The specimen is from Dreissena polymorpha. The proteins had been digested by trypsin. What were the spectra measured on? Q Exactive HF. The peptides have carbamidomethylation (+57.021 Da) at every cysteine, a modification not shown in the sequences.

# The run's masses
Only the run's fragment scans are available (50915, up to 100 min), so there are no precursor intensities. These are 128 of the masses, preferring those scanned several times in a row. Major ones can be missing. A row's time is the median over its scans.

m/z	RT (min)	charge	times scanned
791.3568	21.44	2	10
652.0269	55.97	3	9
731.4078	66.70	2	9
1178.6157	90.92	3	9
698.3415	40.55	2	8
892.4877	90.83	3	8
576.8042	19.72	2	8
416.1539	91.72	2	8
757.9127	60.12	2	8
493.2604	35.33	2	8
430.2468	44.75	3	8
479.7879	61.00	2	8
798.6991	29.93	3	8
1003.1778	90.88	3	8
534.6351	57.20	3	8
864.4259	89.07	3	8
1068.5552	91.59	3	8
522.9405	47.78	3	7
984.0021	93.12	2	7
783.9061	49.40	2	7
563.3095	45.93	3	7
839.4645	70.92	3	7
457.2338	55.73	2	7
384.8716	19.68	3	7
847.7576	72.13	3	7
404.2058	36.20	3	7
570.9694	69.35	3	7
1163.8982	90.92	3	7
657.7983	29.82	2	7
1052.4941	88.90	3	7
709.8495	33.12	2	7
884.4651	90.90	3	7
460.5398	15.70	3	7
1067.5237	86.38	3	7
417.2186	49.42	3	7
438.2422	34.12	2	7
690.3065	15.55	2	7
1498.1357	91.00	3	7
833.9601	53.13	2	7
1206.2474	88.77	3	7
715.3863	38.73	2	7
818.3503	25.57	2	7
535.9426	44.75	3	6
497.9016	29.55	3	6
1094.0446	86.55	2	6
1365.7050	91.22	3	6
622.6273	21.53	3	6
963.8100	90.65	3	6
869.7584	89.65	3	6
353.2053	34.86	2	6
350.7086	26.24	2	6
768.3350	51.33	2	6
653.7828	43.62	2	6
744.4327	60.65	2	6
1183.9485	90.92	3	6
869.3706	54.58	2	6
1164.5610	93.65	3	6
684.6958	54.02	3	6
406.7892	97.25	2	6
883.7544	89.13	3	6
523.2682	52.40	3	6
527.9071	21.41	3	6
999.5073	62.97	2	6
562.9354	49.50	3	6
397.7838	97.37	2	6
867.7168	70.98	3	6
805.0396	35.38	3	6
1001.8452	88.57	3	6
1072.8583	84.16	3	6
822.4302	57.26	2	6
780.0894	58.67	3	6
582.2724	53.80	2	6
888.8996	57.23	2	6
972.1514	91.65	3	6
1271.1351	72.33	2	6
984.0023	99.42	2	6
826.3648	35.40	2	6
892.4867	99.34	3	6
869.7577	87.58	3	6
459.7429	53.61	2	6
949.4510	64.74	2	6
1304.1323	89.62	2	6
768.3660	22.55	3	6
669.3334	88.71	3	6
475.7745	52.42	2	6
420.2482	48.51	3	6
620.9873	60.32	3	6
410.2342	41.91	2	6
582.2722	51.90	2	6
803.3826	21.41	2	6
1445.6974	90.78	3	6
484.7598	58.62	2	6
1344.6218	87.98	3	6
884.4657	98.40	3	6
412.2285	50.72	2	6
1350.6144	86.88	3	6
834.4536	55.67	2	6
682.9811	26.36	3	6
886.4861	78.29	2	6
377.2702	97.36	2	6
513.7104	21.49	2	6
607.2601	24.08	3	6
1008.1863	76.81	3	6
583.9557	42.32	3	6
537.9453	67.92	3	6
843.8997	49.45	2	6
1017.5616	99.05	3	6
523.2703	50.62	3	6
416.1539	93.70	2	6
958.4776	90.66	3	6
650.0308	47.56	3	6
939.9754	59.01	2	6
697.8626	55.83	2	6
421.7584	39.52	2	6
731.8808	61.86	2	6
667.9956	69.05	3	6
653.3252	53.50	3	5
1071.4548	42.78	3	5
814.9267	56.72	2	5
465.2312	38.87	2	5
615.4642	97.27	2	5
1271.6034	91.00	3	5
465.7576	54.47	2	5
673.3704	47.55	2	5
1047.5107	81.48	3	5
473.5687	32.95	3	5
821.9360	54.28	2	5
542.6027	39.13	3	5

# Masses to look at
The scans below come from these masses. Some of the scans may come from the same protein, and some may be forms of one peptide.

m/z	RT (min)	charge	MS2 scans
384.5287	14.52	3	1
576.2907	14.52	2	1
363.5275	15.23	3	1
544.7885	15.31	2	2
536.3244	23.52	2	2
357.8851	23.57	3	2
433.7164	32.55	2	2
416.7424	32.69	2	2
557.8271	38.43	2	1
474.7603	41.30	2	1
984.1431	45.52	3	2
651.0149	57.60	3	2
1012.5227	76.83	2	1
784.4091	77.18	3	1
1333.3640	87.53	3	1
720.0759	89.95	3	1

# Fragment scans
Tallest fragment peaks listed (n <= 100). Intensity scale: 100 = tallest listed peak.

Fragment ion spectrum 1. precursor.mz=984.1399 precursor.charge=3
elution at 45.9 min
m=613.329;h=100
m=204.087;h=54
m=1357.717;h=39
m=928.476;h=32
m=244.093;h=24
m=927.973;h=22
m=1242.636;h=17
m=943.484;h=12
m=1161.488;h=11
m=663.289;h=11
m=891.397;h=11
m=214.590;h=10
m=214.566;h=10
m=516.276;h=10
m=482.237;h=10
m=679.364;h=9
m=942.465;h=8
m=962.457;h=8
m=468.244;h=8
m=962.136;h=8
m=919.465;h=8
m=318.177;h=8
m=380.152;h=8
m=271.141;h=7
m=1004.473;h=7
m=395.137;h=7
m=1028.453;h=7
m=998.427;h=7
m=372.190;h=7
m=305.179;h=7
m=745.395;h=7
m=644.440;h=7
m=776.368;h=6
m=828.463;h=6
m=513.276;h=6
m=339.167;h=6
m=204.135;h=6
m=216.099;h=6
Annotation: y2 +GK = 204.135, y4 +GG = 318.177, y8 = 663.289, y9 +L = 776.368, y10 +D = 891.397, y11 +H = 1028.453, b2 +NT = 216.099, b8 = 942.465, y5-NH3 = 372.190
Putative peptide: NTNVLREDKIFNEM(ox)EAHDLGCGAGGGK selected as M+2
Confidence in the match: 85%
Close rivals: NTNVLREDKIFN(deam)EM(ox)EAHDLGCGAGGGK selected as M+1 - 5%
A deamidated peptide is hard to tell from a heavier isotope of the unmodified one.
Protein: NTR domain-containing protein (DPMN_187031, A0A9D4DN93)

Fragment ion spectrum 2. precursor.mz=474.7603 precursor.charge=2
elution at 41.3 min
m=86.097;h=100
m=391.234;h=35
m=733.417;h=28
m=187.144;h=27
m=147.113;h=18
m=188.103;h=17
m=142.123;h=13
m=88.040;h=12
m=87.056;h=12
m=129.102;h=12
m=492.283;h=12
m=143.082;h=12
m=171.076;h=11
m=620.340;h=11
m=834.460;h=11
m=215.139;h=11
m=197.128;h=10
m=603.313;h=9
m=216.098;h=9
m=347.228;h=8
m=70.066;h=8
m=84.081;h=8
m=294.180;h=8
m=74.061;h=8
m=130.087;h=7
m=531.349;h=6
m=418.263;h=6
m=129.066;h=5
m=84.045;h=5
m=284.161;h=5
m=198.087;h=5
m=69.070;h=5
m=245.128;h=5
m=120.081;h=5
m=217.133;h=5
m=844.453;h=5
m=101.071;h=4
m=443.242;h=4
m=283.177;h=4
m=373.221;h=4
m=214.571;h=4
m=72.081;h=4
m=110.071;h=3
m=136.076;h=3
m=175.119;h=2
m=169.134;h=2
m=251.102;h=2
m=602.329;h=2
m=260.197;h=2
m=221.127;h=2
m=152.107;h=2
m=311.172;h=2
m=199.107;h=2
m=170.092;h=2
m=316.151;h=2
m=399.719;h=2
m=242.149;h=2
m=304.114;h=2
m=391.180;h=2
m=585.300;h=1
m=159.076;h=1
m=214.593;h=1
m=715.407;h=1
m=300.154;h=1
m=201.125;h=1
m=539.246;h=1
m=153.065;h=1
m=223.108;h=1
Annotation: y1 +K = 147.113, y2 +F = 294.180, y3 +P = 391.234, y4 +T = 492.283, y5 +Q = 620.340, y6 +L = 733.417, y7 +T = 834.460, b2 +NT = 216.098, y1-H2O = 129.102, y1-NH3 = 130.087, y3-H2O = 373.221, y5-H2O = 602.329, y5-NH3 = 603.313, y6-H2O = 715.407, b2-H2O = 198.087, b3-H2O = 311.172, a1 = 87.056, a2 = 188.103, TL-CO internal = 187.144, TL-H2O internal = 197.128, TP internal = 199.107, TL internal = 215.139, PF-CO internal = 217.133, LQ internal = 242.149, PF internal = 245.128, imm. P = 70.066, imm. T = 74.061, imm. Q-NH3 = 84.045, imm. K-NH3 = 84.081, imm. L/I = 86.097, imm. Q = 101.071, imm. F = 120.081
Putative peptide: NTLQTPFK
Confidence in the match: 99%
Protein: a variant or close relative of NTR domain-containing protein (DPMN_187031, A0A9D4DN93)

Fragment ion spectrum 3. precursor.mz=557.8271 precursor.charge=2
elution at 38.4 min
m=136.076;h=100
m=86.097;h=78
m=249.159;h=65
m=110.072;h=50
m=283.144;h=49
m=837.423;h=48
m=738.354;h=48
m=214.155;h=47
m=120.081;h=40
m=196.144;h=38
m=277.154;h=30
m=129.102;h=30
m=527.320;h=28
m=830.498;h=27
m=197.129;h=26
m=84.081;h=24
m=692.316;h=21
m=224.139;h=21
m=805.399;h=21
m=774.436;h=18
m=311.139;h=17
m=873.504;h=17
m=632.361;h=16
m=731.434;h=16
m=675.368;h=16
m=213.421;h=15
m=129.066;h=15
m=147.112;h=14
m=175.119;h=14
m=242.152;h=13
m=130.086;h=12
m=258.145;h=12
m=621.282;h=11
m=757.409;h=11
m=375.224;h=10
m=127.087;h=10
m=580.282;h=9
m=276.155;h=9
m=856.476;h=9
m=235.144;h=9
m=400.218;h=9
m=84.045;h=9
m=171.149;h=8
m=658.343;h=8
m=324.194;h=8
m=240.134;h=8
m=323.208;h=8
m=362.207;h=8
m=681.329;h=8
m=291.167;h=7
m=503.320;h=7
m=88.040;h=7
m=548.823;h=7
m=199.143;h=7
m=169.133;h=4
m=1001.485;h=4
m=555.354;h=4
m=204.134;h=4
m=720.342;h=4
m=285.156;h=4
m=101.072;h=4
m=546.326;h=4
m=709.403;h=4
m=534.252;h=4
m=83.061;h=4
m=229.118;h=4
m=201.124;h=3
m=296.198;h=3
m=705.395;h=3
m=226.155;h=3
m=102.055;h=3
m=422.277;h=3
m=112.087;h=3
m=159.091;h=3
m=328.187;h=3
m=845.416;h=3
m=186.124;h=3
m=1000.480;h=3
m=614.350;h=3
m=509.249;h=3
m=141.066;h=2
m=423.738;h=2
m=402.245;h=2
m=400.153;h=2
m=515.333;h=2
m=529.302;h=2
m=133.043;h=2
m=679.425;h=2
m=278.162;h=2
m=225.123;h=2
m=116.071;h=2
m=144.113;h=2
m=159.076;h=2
Annotation: y1 +K = 147.112, y2 +E = 276.155, y3 +V = 375.224, y4 +K(carb) = 546.326, y5 +E = 675.368, y6 +V = 774.436, y7 +V = 873.504, b2 +QI = 242.152, y1-H2O = 129.102, y1-NH3 = 130.086, y2-H2O = 258.145, y4-NH3 = 529.302, y5-NH3 = 658.343, y6-NH3 = 757.409, y7-NH3 = 856.476, b2-H2O = 224.139, b2-NH3 = 225.123, b3-H2O = 323.208, b3-NH3 = 324.194, b4-H2O = 422.277, b6-NH3++ = 362.207, a1 = 101.072, a2 = 214.155, parent-H2O++ = 548.823, VVE internal = 328.187, VEK(carb) internal = 400.218, imm. E-H2O = 84.045, imm. K-NH3 = 84.081, imm. L/I = 86.097, imm. E = 102.055
Putative peptide: QIVVEK(carb)VEK
Confidence in the match: 90%
Protein: NTR domain-containing protein (DPMN_187031, A0A9D4DN93)

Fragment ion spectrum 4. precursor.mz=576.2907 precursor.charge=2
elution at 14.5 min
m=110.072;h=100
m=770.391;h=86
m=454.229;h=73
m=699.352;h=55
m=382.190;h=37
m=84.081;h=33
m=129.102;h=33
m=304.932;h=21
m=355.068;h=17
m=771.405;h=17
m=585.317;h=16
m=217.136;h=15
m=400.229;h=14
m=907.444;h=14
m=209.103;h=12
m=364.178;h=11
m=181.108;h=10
Annotation: y4 = 400.229, y6 +GQ = 585.317, y7 +N = 699.352, y8 +A = 770.391, y9 +H = 907.444, y9++ = 454.229, b3 +MLH = 382.190, b3-H2O = 364.178, a2 = 217.136, HA-CO internal = 181.108, HA internal = 209.103, imm. H = 110.072
Putative peptide: MLHANGQPAGR
Confidence in the match: 99%
Protein: NTR domain-containing protein (DPMN_187031, A0A9D4DN93)

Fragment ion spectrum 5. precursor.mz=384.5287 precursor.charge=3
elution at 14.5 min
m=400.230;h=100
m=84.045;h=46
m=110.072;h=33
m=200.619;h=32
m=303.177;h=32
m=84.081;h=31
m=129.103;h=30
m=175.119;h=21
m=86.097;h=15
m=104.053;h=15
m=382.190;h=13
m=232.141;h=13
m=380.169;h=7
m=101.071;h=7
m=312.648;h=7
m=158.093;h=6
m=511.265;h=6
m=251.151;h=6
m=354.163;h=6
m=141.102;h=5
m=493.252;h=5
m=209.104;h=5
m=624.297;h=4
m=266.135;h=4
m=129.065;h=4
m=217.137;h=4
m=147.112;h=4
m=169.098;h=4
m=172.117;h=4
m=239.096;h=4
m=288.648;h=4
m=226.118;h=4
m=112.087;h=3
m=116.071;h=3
Annotation: y1 +R = 175.119, y2 +G = 232.141, y3 +A = 303.177, y4 +P = 400.230, y4++ = 200.619, b3 +MLH = 382.190, b6 +ANG = 624.297, b6++ = 312.648, y1-NH3 = 158.093, y5-NH3 = 511.265, a2 = 217.137, AG internal = 129.065, PA-CO internal = 141.102, PA internal = 169.098, HA internal = 209.104, QP internal = 226.118, LH internal = 251.151, HANG internal = 380.169, imm. Q-NH3 = 84.045, imm. L/I = 86.097, imm. Q = 101.071, imm. M = 104.053, imm. H = 110.072, imm. R-NH3 = 112.087
Putative peptide: MLHANGQPAGR
Confidence in the match: 99%
Protein: NTR domain-containing protein (DPMN_187031, A0A9D4DN93)

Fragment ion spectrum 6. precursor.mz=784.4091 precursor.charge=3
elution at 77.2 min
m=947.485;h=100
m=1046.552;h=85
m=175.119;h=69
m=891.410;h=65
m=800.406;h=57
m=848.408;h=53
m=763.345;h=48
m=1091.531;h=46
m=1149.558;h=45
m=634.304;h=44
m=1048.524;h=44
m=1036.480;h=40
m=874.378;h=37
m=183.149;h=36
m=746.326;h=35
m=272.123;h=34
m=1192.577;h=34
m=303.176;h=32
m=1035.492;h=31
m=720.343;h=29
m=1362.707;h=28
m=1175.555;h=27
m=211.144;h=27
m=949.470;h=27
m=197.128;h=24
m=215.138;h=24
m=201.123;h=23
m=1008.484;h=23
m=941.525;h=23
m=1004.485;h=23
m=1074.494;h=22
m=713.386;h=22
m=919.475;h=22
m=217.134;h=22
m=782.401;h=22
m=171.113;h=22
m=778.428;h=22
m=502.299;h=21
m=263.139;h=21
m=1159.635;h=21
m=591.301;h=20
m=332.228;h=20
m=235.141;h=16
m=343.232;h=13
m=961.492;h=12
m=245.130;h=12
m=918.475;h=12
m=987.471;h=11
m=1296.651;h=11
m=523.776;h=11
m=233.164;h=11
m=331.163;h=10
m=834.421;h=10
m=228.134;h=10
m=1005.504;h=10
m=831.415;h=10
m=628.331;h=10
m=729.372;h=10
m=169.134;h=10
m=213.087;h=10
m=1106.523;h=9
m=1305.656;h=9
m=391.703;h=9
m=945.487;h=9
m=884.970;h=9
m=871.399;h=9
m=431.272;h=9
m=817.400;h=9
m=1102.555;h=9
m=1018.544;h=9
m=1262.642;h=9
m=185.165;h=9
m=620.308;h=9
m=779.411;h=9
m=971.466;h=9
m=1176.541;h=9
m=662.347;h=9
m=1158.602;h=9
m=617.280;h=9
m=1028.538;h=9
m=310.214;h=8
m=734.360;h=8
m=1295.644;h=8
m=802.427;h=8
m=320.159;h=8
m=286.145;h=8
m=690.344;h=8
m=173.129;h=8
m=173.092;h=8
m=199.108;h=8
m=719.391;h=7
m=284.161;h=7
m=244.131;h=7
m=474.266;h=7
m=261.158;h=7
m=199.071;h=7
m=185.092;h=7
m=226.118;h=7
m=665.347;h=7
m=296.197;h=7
Annotation: y1 +R = 175.119, y2 +Q = 303.176, y4 +CK(carb) = 634.304, y5 +E = 763.345, y6 +Q = 891.410, y7 +L = 1004.485, y8 +S = 1091.531, y9 +T = 1192.577, y10 +L = 1305.656, b3 +KSD = 331.163, b6 +PSL = 628.331, b7 +T = 729.372, b8 +A = 800.406, b9 +F = 947.485, b10 +V = 1046.552, b10++ = 523.776, b11 +L = 1159.635, y4-NH3 = 617.280, y5-NH3 = 746.326, y6-NH3 = 874.378, y7-NH3 = 987.471, y8-NH3 = 1074.494, y9-NH3 = 1175.555, b2-NH3 = 199.108, b8-H2O = 782.401, b8-H2O++ = 391.703, b10-H2O = 1028.538, b13-H2O++ = 665.347, TA internal = 173.092, SL-CO internal = 173.129, PS internal = 185.092, LT-H2O internal = 197.128, SL internal = 201.123, DP internal = 213.087, LT internal = 215.138, TAF internal = 320.159
Putative peptide: KSDPSLTAFVLTSLQECK(carb)QR
Confidence in the match: 90%
Protein: a variant or close relative of NTR domain-containing protein (DPMN_187031, A0A9D4DN93)

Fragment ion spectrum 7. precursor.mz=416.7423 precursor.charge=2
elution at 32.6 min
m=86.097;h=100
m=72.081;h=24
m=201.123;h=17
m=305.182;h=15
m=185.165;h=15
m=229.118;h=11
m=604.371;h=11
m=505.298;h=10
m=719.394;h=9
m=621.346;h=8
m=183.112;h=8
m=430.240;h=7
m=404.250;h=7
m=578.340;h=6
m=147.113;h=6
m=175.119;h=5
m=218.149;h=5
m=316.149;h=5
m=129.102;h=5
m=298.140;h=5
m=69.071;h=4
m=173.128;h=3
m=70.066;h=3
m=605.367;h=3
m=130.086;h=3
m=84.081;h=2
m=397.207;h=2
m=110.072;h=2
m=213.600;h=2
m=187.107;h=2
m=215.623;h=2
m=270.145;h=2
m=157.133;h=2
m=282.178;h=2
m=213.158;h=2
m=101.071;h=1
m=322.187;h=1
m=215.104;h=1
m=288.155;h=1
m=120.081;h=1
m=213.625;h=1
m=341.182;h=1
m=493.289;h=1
Annotation: y1 +K = 147.113, y2 +A = 218.149, y3 +S = 305.182, y4 +V = 404.250, y5 +T = 505.298, y6 +V = 604.371, y7 +D = 719.394, b2 +ID = 229.118, y1-H2O = 129.102, y1-NH3 = 130.086, y3-NH3 = 288.155, a2 = 201.123, VS internal = 187.107, DV internal = 215.104, DVT-H2O internal = 298.140, DVT internal = 316.149, imm. V = 72.081, imm. K-NH3 = 84.081, imm. L/I = 86.097
Putative peptide: IDVTVSAK
Confidence in the match: 99%
Protein: NTR domain-containing protein (DPMN_187031, A0A9D4DN93)

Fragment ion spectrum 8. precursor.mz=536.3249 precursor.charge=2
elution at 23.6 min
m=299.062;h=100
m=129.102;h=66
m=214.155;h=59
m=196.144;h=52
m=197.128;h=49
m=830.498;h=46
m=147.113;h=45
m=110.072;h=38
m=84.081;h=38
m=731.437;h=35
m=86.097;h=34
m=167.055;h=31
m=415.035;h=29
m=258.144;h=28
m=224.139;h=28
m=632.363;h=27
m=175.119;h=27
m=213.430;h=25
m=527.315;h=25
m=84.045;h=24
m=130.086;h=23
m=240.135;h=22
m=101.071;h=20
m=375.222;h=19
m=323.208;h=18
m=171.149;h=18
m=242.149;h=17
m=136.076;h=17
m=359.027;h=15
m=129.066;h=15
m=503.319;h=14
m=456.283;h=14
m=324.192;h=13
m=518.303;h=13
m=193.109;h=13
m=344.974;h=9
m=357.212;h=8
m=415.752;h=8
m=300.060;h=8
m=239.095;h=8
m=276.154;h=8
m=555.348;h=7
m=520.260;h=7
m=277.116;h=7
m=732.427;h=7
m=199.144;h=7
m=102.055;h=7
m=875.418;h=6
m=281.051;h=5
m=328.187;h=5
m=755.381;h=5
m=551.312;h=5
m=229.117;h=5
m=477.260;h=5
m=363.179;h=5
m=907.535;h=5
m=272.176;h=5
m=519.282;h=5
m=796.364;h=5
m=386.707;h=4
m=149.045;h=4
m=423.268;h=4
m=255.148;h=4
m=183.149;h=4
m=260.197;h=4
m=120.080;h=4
Relative to scan 3, this peptide measures about 43.00 Da lighter. The peaks in common include scan 3's b2, y1, y2 and y3. Shifted by that mass: scan 3's y4 to 503.319, y5 to 632.363, y6 to 731.437, y7 to 830.498.
Annotation: y1 +K = 147.113, y2 +E = 276.154, y3 +V = 375.222, y4 +K = 503.319, y5 +E = 632.363, y6 +V = 731.437, y7 +V = 830.498, y7++ = 415.752, b2 +QI = 242.149, y1-H2O = 129.102, y1-NH3 = 130.086, y2-H2O = 258.144, y3-H2O = 357.212, b2-H2O = 224.139, b3-H2O = 323.208, b3-NH3 = 324.192, b4-NH3 = 423.268, b5-H2O = 551.312, b8-H2O = 907.535, a1 = 101.071, a2 = 214.155, parent-H2O++ = 527.315, VVE internal = 328.187, VVEK internal = 456.283, imm. E-H2O = 84.045, imm. K-NH3 = 84.081, imm. L/I = 86.097, imm. E = 102.055
Putative peptide: QIVVEKVEK
Confidence in the match: 99%
Protein: NTR domain-containing protein (DPMN_187031, A0A9D4DN93)

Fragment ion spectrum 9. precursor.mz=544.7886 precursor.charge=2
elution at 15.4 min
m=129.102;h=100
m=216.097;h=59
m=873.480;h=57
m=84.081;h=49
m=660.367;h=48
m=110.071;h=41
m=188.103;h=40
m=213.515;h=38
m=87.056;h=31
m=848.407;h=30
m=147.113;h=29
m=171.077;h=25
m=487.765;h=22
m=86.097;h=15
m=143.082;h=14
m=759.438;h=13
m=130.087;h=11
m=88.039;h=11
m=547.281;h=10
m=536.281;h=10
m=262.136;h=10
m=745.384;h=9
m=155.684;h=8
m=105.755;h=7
Annotation: y1 +K = 147.113, y2 +D = 262.136, y4 +RE = 547.281, y5 +L = 660.367, y6 +V = 759.438, y7 +N = 873.480, y8++ +T = 487.765, b2 +NT = 216.097, y1-H2O = 129.102, y1-NH3 = 130.087, a1 = 87.056, a2 = 188.103, parent-NH3++ = 536.281, imm. K-NH3 = 84.081, imm. L/I = 86.097, imm. D = 88.039
Putative peptide: NTNVLREDK
Confidence in the match: 99%
Protein: NTR domain-containing protein (DPMN_187031, A0A9D4DN93)

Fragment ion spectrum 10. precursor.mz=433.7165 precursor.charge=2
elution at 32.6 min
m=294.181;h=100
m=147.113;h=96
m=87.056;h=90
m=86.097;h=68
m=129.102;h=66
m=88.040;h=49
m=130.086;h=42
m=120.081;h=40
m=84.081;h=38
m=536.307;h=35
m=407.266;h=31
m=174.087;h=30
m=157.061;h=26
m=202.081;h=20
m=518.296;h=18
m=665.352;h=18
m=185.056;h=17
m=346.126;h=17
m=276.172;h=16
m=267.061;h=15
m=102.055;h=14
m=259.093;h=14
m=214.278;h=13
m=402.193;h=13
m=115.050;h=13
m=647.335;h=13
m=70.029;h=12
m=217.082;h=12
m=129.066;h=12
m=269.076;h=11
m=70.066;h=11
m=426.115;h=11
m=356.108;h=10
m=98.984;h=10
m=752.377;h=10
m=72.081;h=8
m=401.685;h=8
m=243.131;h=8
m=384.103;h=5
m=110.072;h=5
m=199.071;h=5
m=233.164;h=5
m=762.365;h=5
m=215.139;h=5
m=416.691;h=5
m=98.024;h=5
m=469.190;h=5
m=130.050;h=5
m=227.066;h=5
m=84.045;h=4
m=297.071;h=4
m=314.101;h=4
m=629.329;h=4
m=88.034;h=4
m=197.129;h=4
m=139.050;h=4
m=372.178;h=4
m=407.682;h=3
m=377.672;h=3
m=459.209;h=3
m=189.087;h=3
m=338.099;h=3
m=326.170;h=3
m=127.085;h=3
Annotation: y1 +K = 147.113, y2 +F = 294.181, y3 +I = 407.266, y4 +E = 536.307, y5 +E = 665.352, y6 +S = 752.377, b2 +NS = 202.081, y1-H2O = 129.102, y1-NH3 = 130.086, y2-H2O = 276.172, y4-H2O = 518.296, y5-H2O = 647.335, b2-NH3 = 185.056, b3-NH3 = 314.101, a1 = 87.056, a2 = 174.087, SE-CO internal = 189.087, SE-H2O internal = 199.071, SE internal = 217.082, EE internal = 259.093, SEE internal = 346.126, EEI internal = 372.178, SEEI internal = 459.209, imm. E-H2O = 84.045, imm. K-NH3 = 84.081, imm. L/I = 86.097, imm. E = 102.055, imm. F = 120.081
Putative peptide: NSEEIFK
Confidence in the match: 99%
Protein: NTR domain-containing protein (DPMN_187031, A0A9D4DN93)

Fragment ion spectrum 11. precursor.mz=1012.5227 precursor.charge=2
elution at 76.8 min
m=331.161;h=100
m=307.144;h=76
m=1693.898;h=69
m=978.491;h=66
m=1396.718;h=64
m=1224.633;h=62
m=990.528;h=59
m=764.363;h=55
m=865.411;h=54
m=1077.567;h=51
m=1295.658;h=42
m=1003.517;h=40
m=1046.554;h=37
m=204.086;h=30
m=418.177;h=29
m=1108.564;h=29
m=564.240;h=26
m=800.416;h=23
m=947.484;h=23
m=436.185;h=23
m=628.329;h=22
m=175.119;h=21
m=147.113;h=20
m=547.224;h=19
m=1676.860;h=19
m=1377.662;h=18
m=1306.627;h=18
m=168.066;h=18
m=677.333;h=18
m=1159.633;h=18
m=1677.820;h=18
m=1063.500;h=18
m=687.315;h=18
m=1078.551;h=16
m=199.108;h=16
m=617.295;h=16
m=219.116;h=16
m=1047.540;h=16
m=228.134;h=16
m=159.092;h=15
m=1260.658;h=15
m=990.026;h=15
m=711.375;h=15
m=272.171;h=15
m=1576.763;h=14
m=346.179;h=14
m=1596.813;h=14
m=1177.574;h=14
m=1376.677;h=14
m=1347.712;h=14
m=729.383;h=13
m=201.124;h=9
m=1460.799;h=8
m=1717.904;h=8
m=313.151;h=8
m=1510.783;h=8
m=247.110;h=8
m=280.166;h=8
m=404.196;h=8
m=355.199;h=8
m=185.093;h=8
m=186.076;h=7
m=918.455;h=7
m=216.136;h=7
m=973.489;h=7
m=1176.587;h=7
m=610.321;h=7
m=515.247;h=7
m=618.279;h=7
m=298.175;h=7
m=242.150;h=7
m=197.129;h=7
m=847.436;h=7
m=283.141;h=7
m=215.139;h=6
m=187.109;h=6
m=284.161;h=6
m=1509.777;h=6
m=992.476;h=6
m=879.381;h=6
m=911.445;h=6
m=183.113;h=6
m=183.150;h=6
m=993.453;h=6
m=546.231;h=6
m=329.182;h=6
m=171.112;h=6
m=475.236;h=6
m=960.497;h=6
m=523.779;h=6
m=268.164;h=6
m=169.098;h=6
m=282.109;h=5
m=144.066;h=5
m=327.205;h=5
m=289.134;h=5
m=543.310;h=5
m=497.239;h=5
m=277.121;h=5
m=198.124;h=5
Against scan 6, this peptide measures about 327.17 Da lighter. Recurring here: scan 6's b3, b6, b7, b8, b9, b10, b10++ and b11. Moved by the same mass: scan 6's y6 to 564.240 (y4 here), y8 to 764.363 (y6 here), y9 to 865.411 (y7 here), y10 to 978.491 (y8 here).
Annotation: y1 +K = 147.113, y2 +C = 307.144, y3 +E = 436.185, y4 +Q = 564.240, y5 +L = 677.333, y6 +S = 764.363, y7 +T = 865.411, y8 +L = 978.491, y9 +V = 1077.567, y10 +F = 1224.633, y11 +A = 1295.658, y12 +T = 1396.718, y13 +L = 1509.777, y14 +S = 1596.813, y15 +P = 1693.898, y15++ = 847.436, b2 +KS = 216.136, b3 +D = 331.161, b5 +PS = 515.247, b6 +L = 628.329, b7 +T = 729.383, b8 +A = 800.416, b9 +F = 947.484, b10 +V = 1046.554, b10++ = 523.779, b11 +L = 1159.633, b13 +TS = 1347.712, b14 +L = 1460.799, b16 +QE = 1717.904, y2-H2O = 289.134, y3-H2O = 418.177, y4-H2O = 546.231, y4-NH3 = 547.224, y8-H2O = 960.497, y15-NH3 = 1676.860, b2-H2O = 198.124, b2-NH3 = 199.108, b3-H2O = 313.151, b5-H2O = 497.239, b6-H2O = 610.321, b7-H2O = 711.375, parent-H2O++ = 1003.517, SL-H2O internal = 183.113, PS internal = 185.093, LT-H2O internal = 197.129, SL internal = 201.124, LT internal = 215.139, LQ internal = 242.150, PSL-H2O internal = 280.166, PSL internal = 298.175, SLQ internal = 329.182, y13 isotope = 1510.783
Putative peptide: KSDPSLTAFVLTSLQECK
Confidence in the match: 99%
Protein: a variant or close relative of NTR domain-containing protein (DPMN_187031, A0A9D4DN93)

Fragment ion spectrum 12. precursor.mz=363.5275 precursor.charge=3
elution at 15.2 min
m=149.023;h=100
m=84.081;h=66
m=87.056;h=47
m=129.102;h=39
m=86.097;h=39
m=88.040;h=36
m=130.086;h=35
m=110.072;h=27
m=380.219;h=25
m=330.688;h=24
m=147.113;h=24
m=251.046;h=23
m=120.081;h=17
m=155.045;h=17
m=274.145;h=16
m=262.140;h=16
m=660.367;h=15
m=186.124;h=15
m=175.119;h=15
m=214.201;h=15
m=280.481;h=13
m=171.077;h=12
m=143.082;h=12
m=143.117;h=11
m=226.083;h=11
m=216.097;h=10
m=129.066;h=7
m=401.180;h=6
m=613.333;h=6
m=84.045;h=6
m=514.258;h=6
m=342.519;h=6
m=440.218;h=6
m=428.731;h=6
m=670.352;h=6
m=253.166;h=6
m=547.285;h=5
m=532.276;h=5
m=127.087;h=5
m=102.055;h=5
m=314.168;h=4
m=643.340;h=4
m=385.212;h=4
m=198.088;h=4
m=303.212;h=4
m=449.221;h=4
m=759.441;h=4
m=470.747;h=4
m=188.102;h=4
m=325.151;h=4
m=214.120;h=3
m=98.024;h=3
Same neutral mass as scan 9, at another charge and at about the same time. The peaks in common include scan 9's b2, y1, y2, y4, y5 and y6.
Annotation: y1 +K = 147.113, y2 +D = 262.140, y4 +RE = 547.285, y4++ = 274.145, y5 +L = 660.367, y5++ = 330.688, y6 +V = 759.441, y6++ = 380.219, b2 +NT = 216.097, y1-H2O = 129.102, y1-NH3 = 130.086, y5-NH3 = 643.340, y7-NH3++ = 428.731, b2-H2O = 198.088, a1 = 87.056, a2 = 188.102, RED internal = 401.180, imm. E-H2O = 84.045, imm. K-NH3 = 84.081, imm. L/I = 86.097, imm. D = 88.040, imm. E = 102.055
Putative peptide: NTNVLREDK
Confidence in the match: 99%
Protein: NTR domain-containing protein (DPMN_187031, A0A9D4DN93)

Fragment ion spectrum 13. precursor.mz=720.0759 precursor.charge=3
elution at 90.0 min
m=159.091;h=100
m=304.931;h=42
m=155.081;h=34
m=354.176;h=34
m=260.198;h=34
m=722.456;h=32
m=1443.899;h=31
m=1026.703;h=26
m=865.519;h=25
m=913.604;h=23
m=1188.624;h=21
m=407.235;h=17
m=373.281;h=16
Annotation: y2 +LK = 260.198, y3 +L = 373.281, y8 = 913.604, y9 +I = 1026.703, y13 = 1443.899, y13++ = 722.456, b2 +GP = 155.081, imm. W = 159.091
Putative peptide: GPSGMWVGFNVIDKALLLLK
Confidence in the match: 90%
Protein: NTR domain-containing protein (DPMN_187031, A0A9D4DN93)

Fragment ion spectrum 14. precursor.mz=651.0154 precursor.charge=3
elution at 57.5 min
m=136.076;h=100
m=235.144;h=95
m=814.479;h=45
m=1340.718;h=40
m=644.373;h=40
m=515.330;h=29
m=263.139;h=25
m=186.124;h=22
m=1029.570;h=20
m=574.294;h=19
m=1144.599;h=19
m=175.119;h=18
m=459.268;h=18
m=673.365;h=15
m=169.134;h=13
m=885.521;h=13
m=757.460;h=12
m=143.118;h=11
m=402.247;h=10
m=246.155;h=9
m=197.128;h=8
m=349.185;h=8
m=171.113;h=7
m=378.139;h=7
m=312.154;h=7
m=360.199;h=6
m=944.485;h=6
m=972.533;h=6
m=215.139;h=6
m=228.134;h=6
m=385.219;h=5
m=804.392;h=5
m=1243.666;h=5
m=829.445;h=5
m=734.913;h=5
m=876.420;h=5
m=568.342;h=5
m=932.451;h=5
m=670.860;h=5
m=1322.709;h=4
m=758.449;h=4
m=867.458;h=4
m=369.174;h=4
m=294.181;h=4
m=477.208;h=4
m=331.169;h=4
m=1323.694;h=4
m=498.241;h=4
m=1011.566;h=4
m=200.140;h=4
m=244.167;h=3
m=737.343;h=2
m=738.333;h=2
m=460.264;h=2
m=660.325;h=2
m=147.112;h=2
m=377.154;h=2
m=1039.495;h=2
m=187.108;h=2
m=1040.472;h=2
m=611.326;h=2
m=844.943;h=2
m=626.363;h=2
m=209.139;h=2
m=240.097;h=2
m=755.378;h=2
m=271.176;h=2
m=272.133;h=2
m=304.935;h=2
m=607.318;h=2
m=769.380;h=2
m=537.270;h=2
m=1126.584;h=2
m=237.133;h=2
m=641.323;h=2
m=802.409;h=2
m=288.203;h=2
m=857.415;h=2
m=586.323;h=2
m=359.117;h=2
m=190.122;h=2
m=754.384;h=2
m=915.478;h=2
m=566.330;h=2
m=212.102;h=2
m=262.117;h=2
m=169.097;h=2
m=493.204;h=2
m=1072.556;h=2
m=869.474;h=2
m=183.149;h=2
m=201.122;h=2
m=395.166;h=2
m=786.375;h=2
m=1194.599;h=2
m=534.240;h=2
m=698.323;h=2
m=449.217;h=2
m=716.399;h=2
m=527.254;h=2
Annotation: y1 +R = 175.119, y2 +I = 288.203, y3 +N = 402.247, y4 +I = 515.330, y5 +E = 644.373, y6 +L = 757.460, y7 +G = 814.479, y8 +A = 885.521, y10 +GS = 1029.570, y11 +D = 1144.599, y12 +V = 1243.666, y13 +P = 1340.718, y13++ = 670.860, y14++ +K = 734.913, b2 +YV = 263.139, b5 +YGK = 611.326, y2-NH3 = 271.176, y3-NH3 = 385.219, y5-H2O = 626.363, y10-H2O = 1011.566, y11-H2O = 1126.584, y13-H2O = 1322.709, y13-NH3 = 1323.694, a2 = 235.144, GL-CO internal = 143.118, PV-CO internal = 169.134, GL internal = 171.113, GK internal = 186.124, PV internal = 197.128, IN-CO internal = 200.140, IN internal = 228.134, PVD internal = 312.154, YGK internal = 349.185, imm. Y = 136.076
Putative peptide: YVYGKPVDGSAGLEINIR
Confidence in the match: 99%
Protein: NTR domain-containing protein (DPMN_187031, A0A9D4DN93)

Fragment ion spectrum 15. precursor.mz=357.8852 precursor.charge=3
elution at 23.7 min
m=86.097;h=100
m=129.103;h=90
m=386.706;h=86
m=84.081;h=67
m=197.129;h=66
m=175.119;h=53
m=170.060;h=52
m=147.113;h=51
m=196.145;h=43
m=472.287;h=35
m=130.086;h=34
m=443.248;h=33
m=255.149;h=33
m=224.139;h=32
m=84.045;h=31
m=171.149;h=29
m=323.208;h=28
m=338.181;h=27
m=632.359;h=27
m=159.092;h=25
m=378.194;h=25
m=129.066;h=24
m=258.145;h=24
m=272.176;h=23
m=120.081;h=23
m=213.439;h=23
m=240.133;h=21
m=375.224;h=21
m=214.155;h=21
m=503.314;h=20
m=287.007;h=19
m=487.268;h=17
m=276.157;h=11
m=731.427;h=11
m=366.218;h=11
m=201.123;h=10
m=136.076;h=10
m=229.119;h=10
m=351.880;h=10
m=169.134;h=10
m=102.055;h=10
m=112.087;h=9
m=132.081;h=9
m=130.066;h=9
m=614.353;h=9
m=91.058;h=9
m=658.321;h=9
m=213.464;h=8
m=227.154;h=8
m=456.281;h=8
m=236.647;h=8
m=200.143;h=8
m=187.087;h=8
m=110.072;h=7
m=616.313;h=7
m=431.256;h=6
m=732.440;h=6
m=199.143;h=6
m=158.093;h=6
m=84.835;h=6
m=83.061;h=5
Same neutral mass as scan 8, at another charge and at about the same time. Shared peaks include that scan's y1, y2, y3, y4, y5 and y6.
Annotation: y1 +K = 147.113, y2 +E = 276.157, y3 +V = 375.224, y4 +K = 503.314, y5 +E = 632.359, y6 +V = 731.427, y6++ = 366.218, y8++ +IV = 472.287, y1-H2O = 129.103, y1-NH3 = 130.086, y2-H2O = 258.145, y2-NH3++ = 130.066, y5-H2O = 614.353, b2-H2O = 224.139, b3-H2O = 323.208, a2 = 214.155, parent-H2O+++ = 351.880, VVEK internal = 456.281, imm. E-H2O = 84.045, imm. K-NH3 = 84.081, imm. L/I = 86.097, imm. E = 102.055
Putative peptide: QIVVEKVEK
Confidence in the match: 99%
Protein: NTR domain-containing protein (DPMN_187031, A0A9D4DN93)

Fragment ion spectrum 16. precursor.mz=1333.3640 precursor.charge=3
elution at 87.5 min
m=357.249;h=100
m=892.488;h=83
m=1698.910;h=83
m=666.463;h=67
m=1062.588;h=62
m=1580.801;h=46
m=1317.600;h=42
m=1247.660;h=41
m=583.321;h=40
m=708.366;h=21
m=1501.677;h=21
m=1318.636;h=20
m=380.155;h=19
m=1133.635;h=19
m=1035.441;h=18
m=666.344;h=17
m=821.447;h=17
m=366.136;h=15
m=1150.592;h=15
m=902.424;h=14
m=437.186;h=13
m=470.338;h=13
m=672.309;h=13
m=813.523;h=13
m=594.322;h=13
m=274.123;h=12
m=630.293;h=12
Annotation: y3 +PLK = 357.249, y4 +I = 470.338, y6 +PV = 666.463, y7 +F = 813.523, y16 = 1698.910, b10 = 1035.441, b13 +PGQ = 1317.600, b15 +PS = 1501.677, b9-H2O = 902.424, LC internal = 274.123, LCY internal = 437.186, PPQFI internal = 583.321
Putative peptide: GVGNLCYGVDPGQPSPPQFITLPSNSANTLTFPVIPLK selected as M+2
Confidence in the match: 55%
Protein: a variant or close relative of NTR domain-containing protein (DPMN_187031, A0A9D4DN93), if the peptide is right

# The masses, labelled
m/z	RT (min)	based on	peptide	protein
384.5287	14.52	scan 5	MLHANGQPAGR	NTR domain-containing protein (A0A9D4DN93)
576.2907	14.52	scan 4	MLHANGQPAGR	NTR domain-containing protein (A0A9D4DN93)
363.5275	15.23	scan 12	NTNVLREDK	NTR domain-containing protein (A0A9D4DN93)
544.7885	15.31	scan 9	NTNVLREDK	NTR domain-containing protein (A0A9D4DN93)
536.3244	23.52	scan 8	QIVVEKVEK	NTR domain-containing protein (A0A9D4DN93)
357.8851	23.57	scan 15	QIVVEKVEK	NTR domain-containing protein (A0A9D4DN93)
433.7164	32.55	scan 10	NSEEIFK	NTR domain-containing protein (A0A9D4DN93)
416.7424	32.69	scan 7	IDVTVSAK	NTR domain-containing protein (A0A9D4DN93)
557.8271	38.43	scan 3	QIVVEK(carb)VEK	NTR domain-containing protein (A0A9D4DN93)
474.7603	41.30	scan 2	NTLQTPFK	a variant or close relative of NTR domain-containing protein (A0A9D4DN93)
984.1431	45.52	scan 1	NTNVLREDKIFNEM(ox)EAHDLGCGAGGGK selected as M+2	NTR domain-containing protein (A0A9D4DN93)
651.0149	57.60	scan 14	YVYGKPVDGSAGLEINIR	NTR domain-containing protein (A0A9D4DN93)
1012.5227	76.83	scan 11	KSDPSLTAFVLTSLQECK	a variant or close relative of NTR domain-containing protein (A0A9D4DN93)
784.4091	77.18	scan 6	KSDPSLTAFVLTSLQECK(carb)QR	a variant or close relative of NTR domain-containing protein (A0A9D4DN93)
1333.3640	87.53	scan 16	GVGNLCYGVDPGQPSPPQFITLPSNSANTLTFPVIPLK selected as M+2 (uncertain)	a variant or close relative of NTR domain-containing protein (A0A9D4DN93), if the peptide is right
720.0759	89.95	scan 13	GPSGMWVGFNVIDKALLLLK	NTR domain-containing protein (A0A9D4DN93)

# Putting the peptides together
- Scans 1, 2, 3, 4, 5, 6, 7, 8, 9, 10, 11, 12, 13, 14 and 15: 11 peptides of NTR domain-containing protein (DPMN_187031, A0A9D4DN93) or of its close relatives. Scan 16 may belong here too.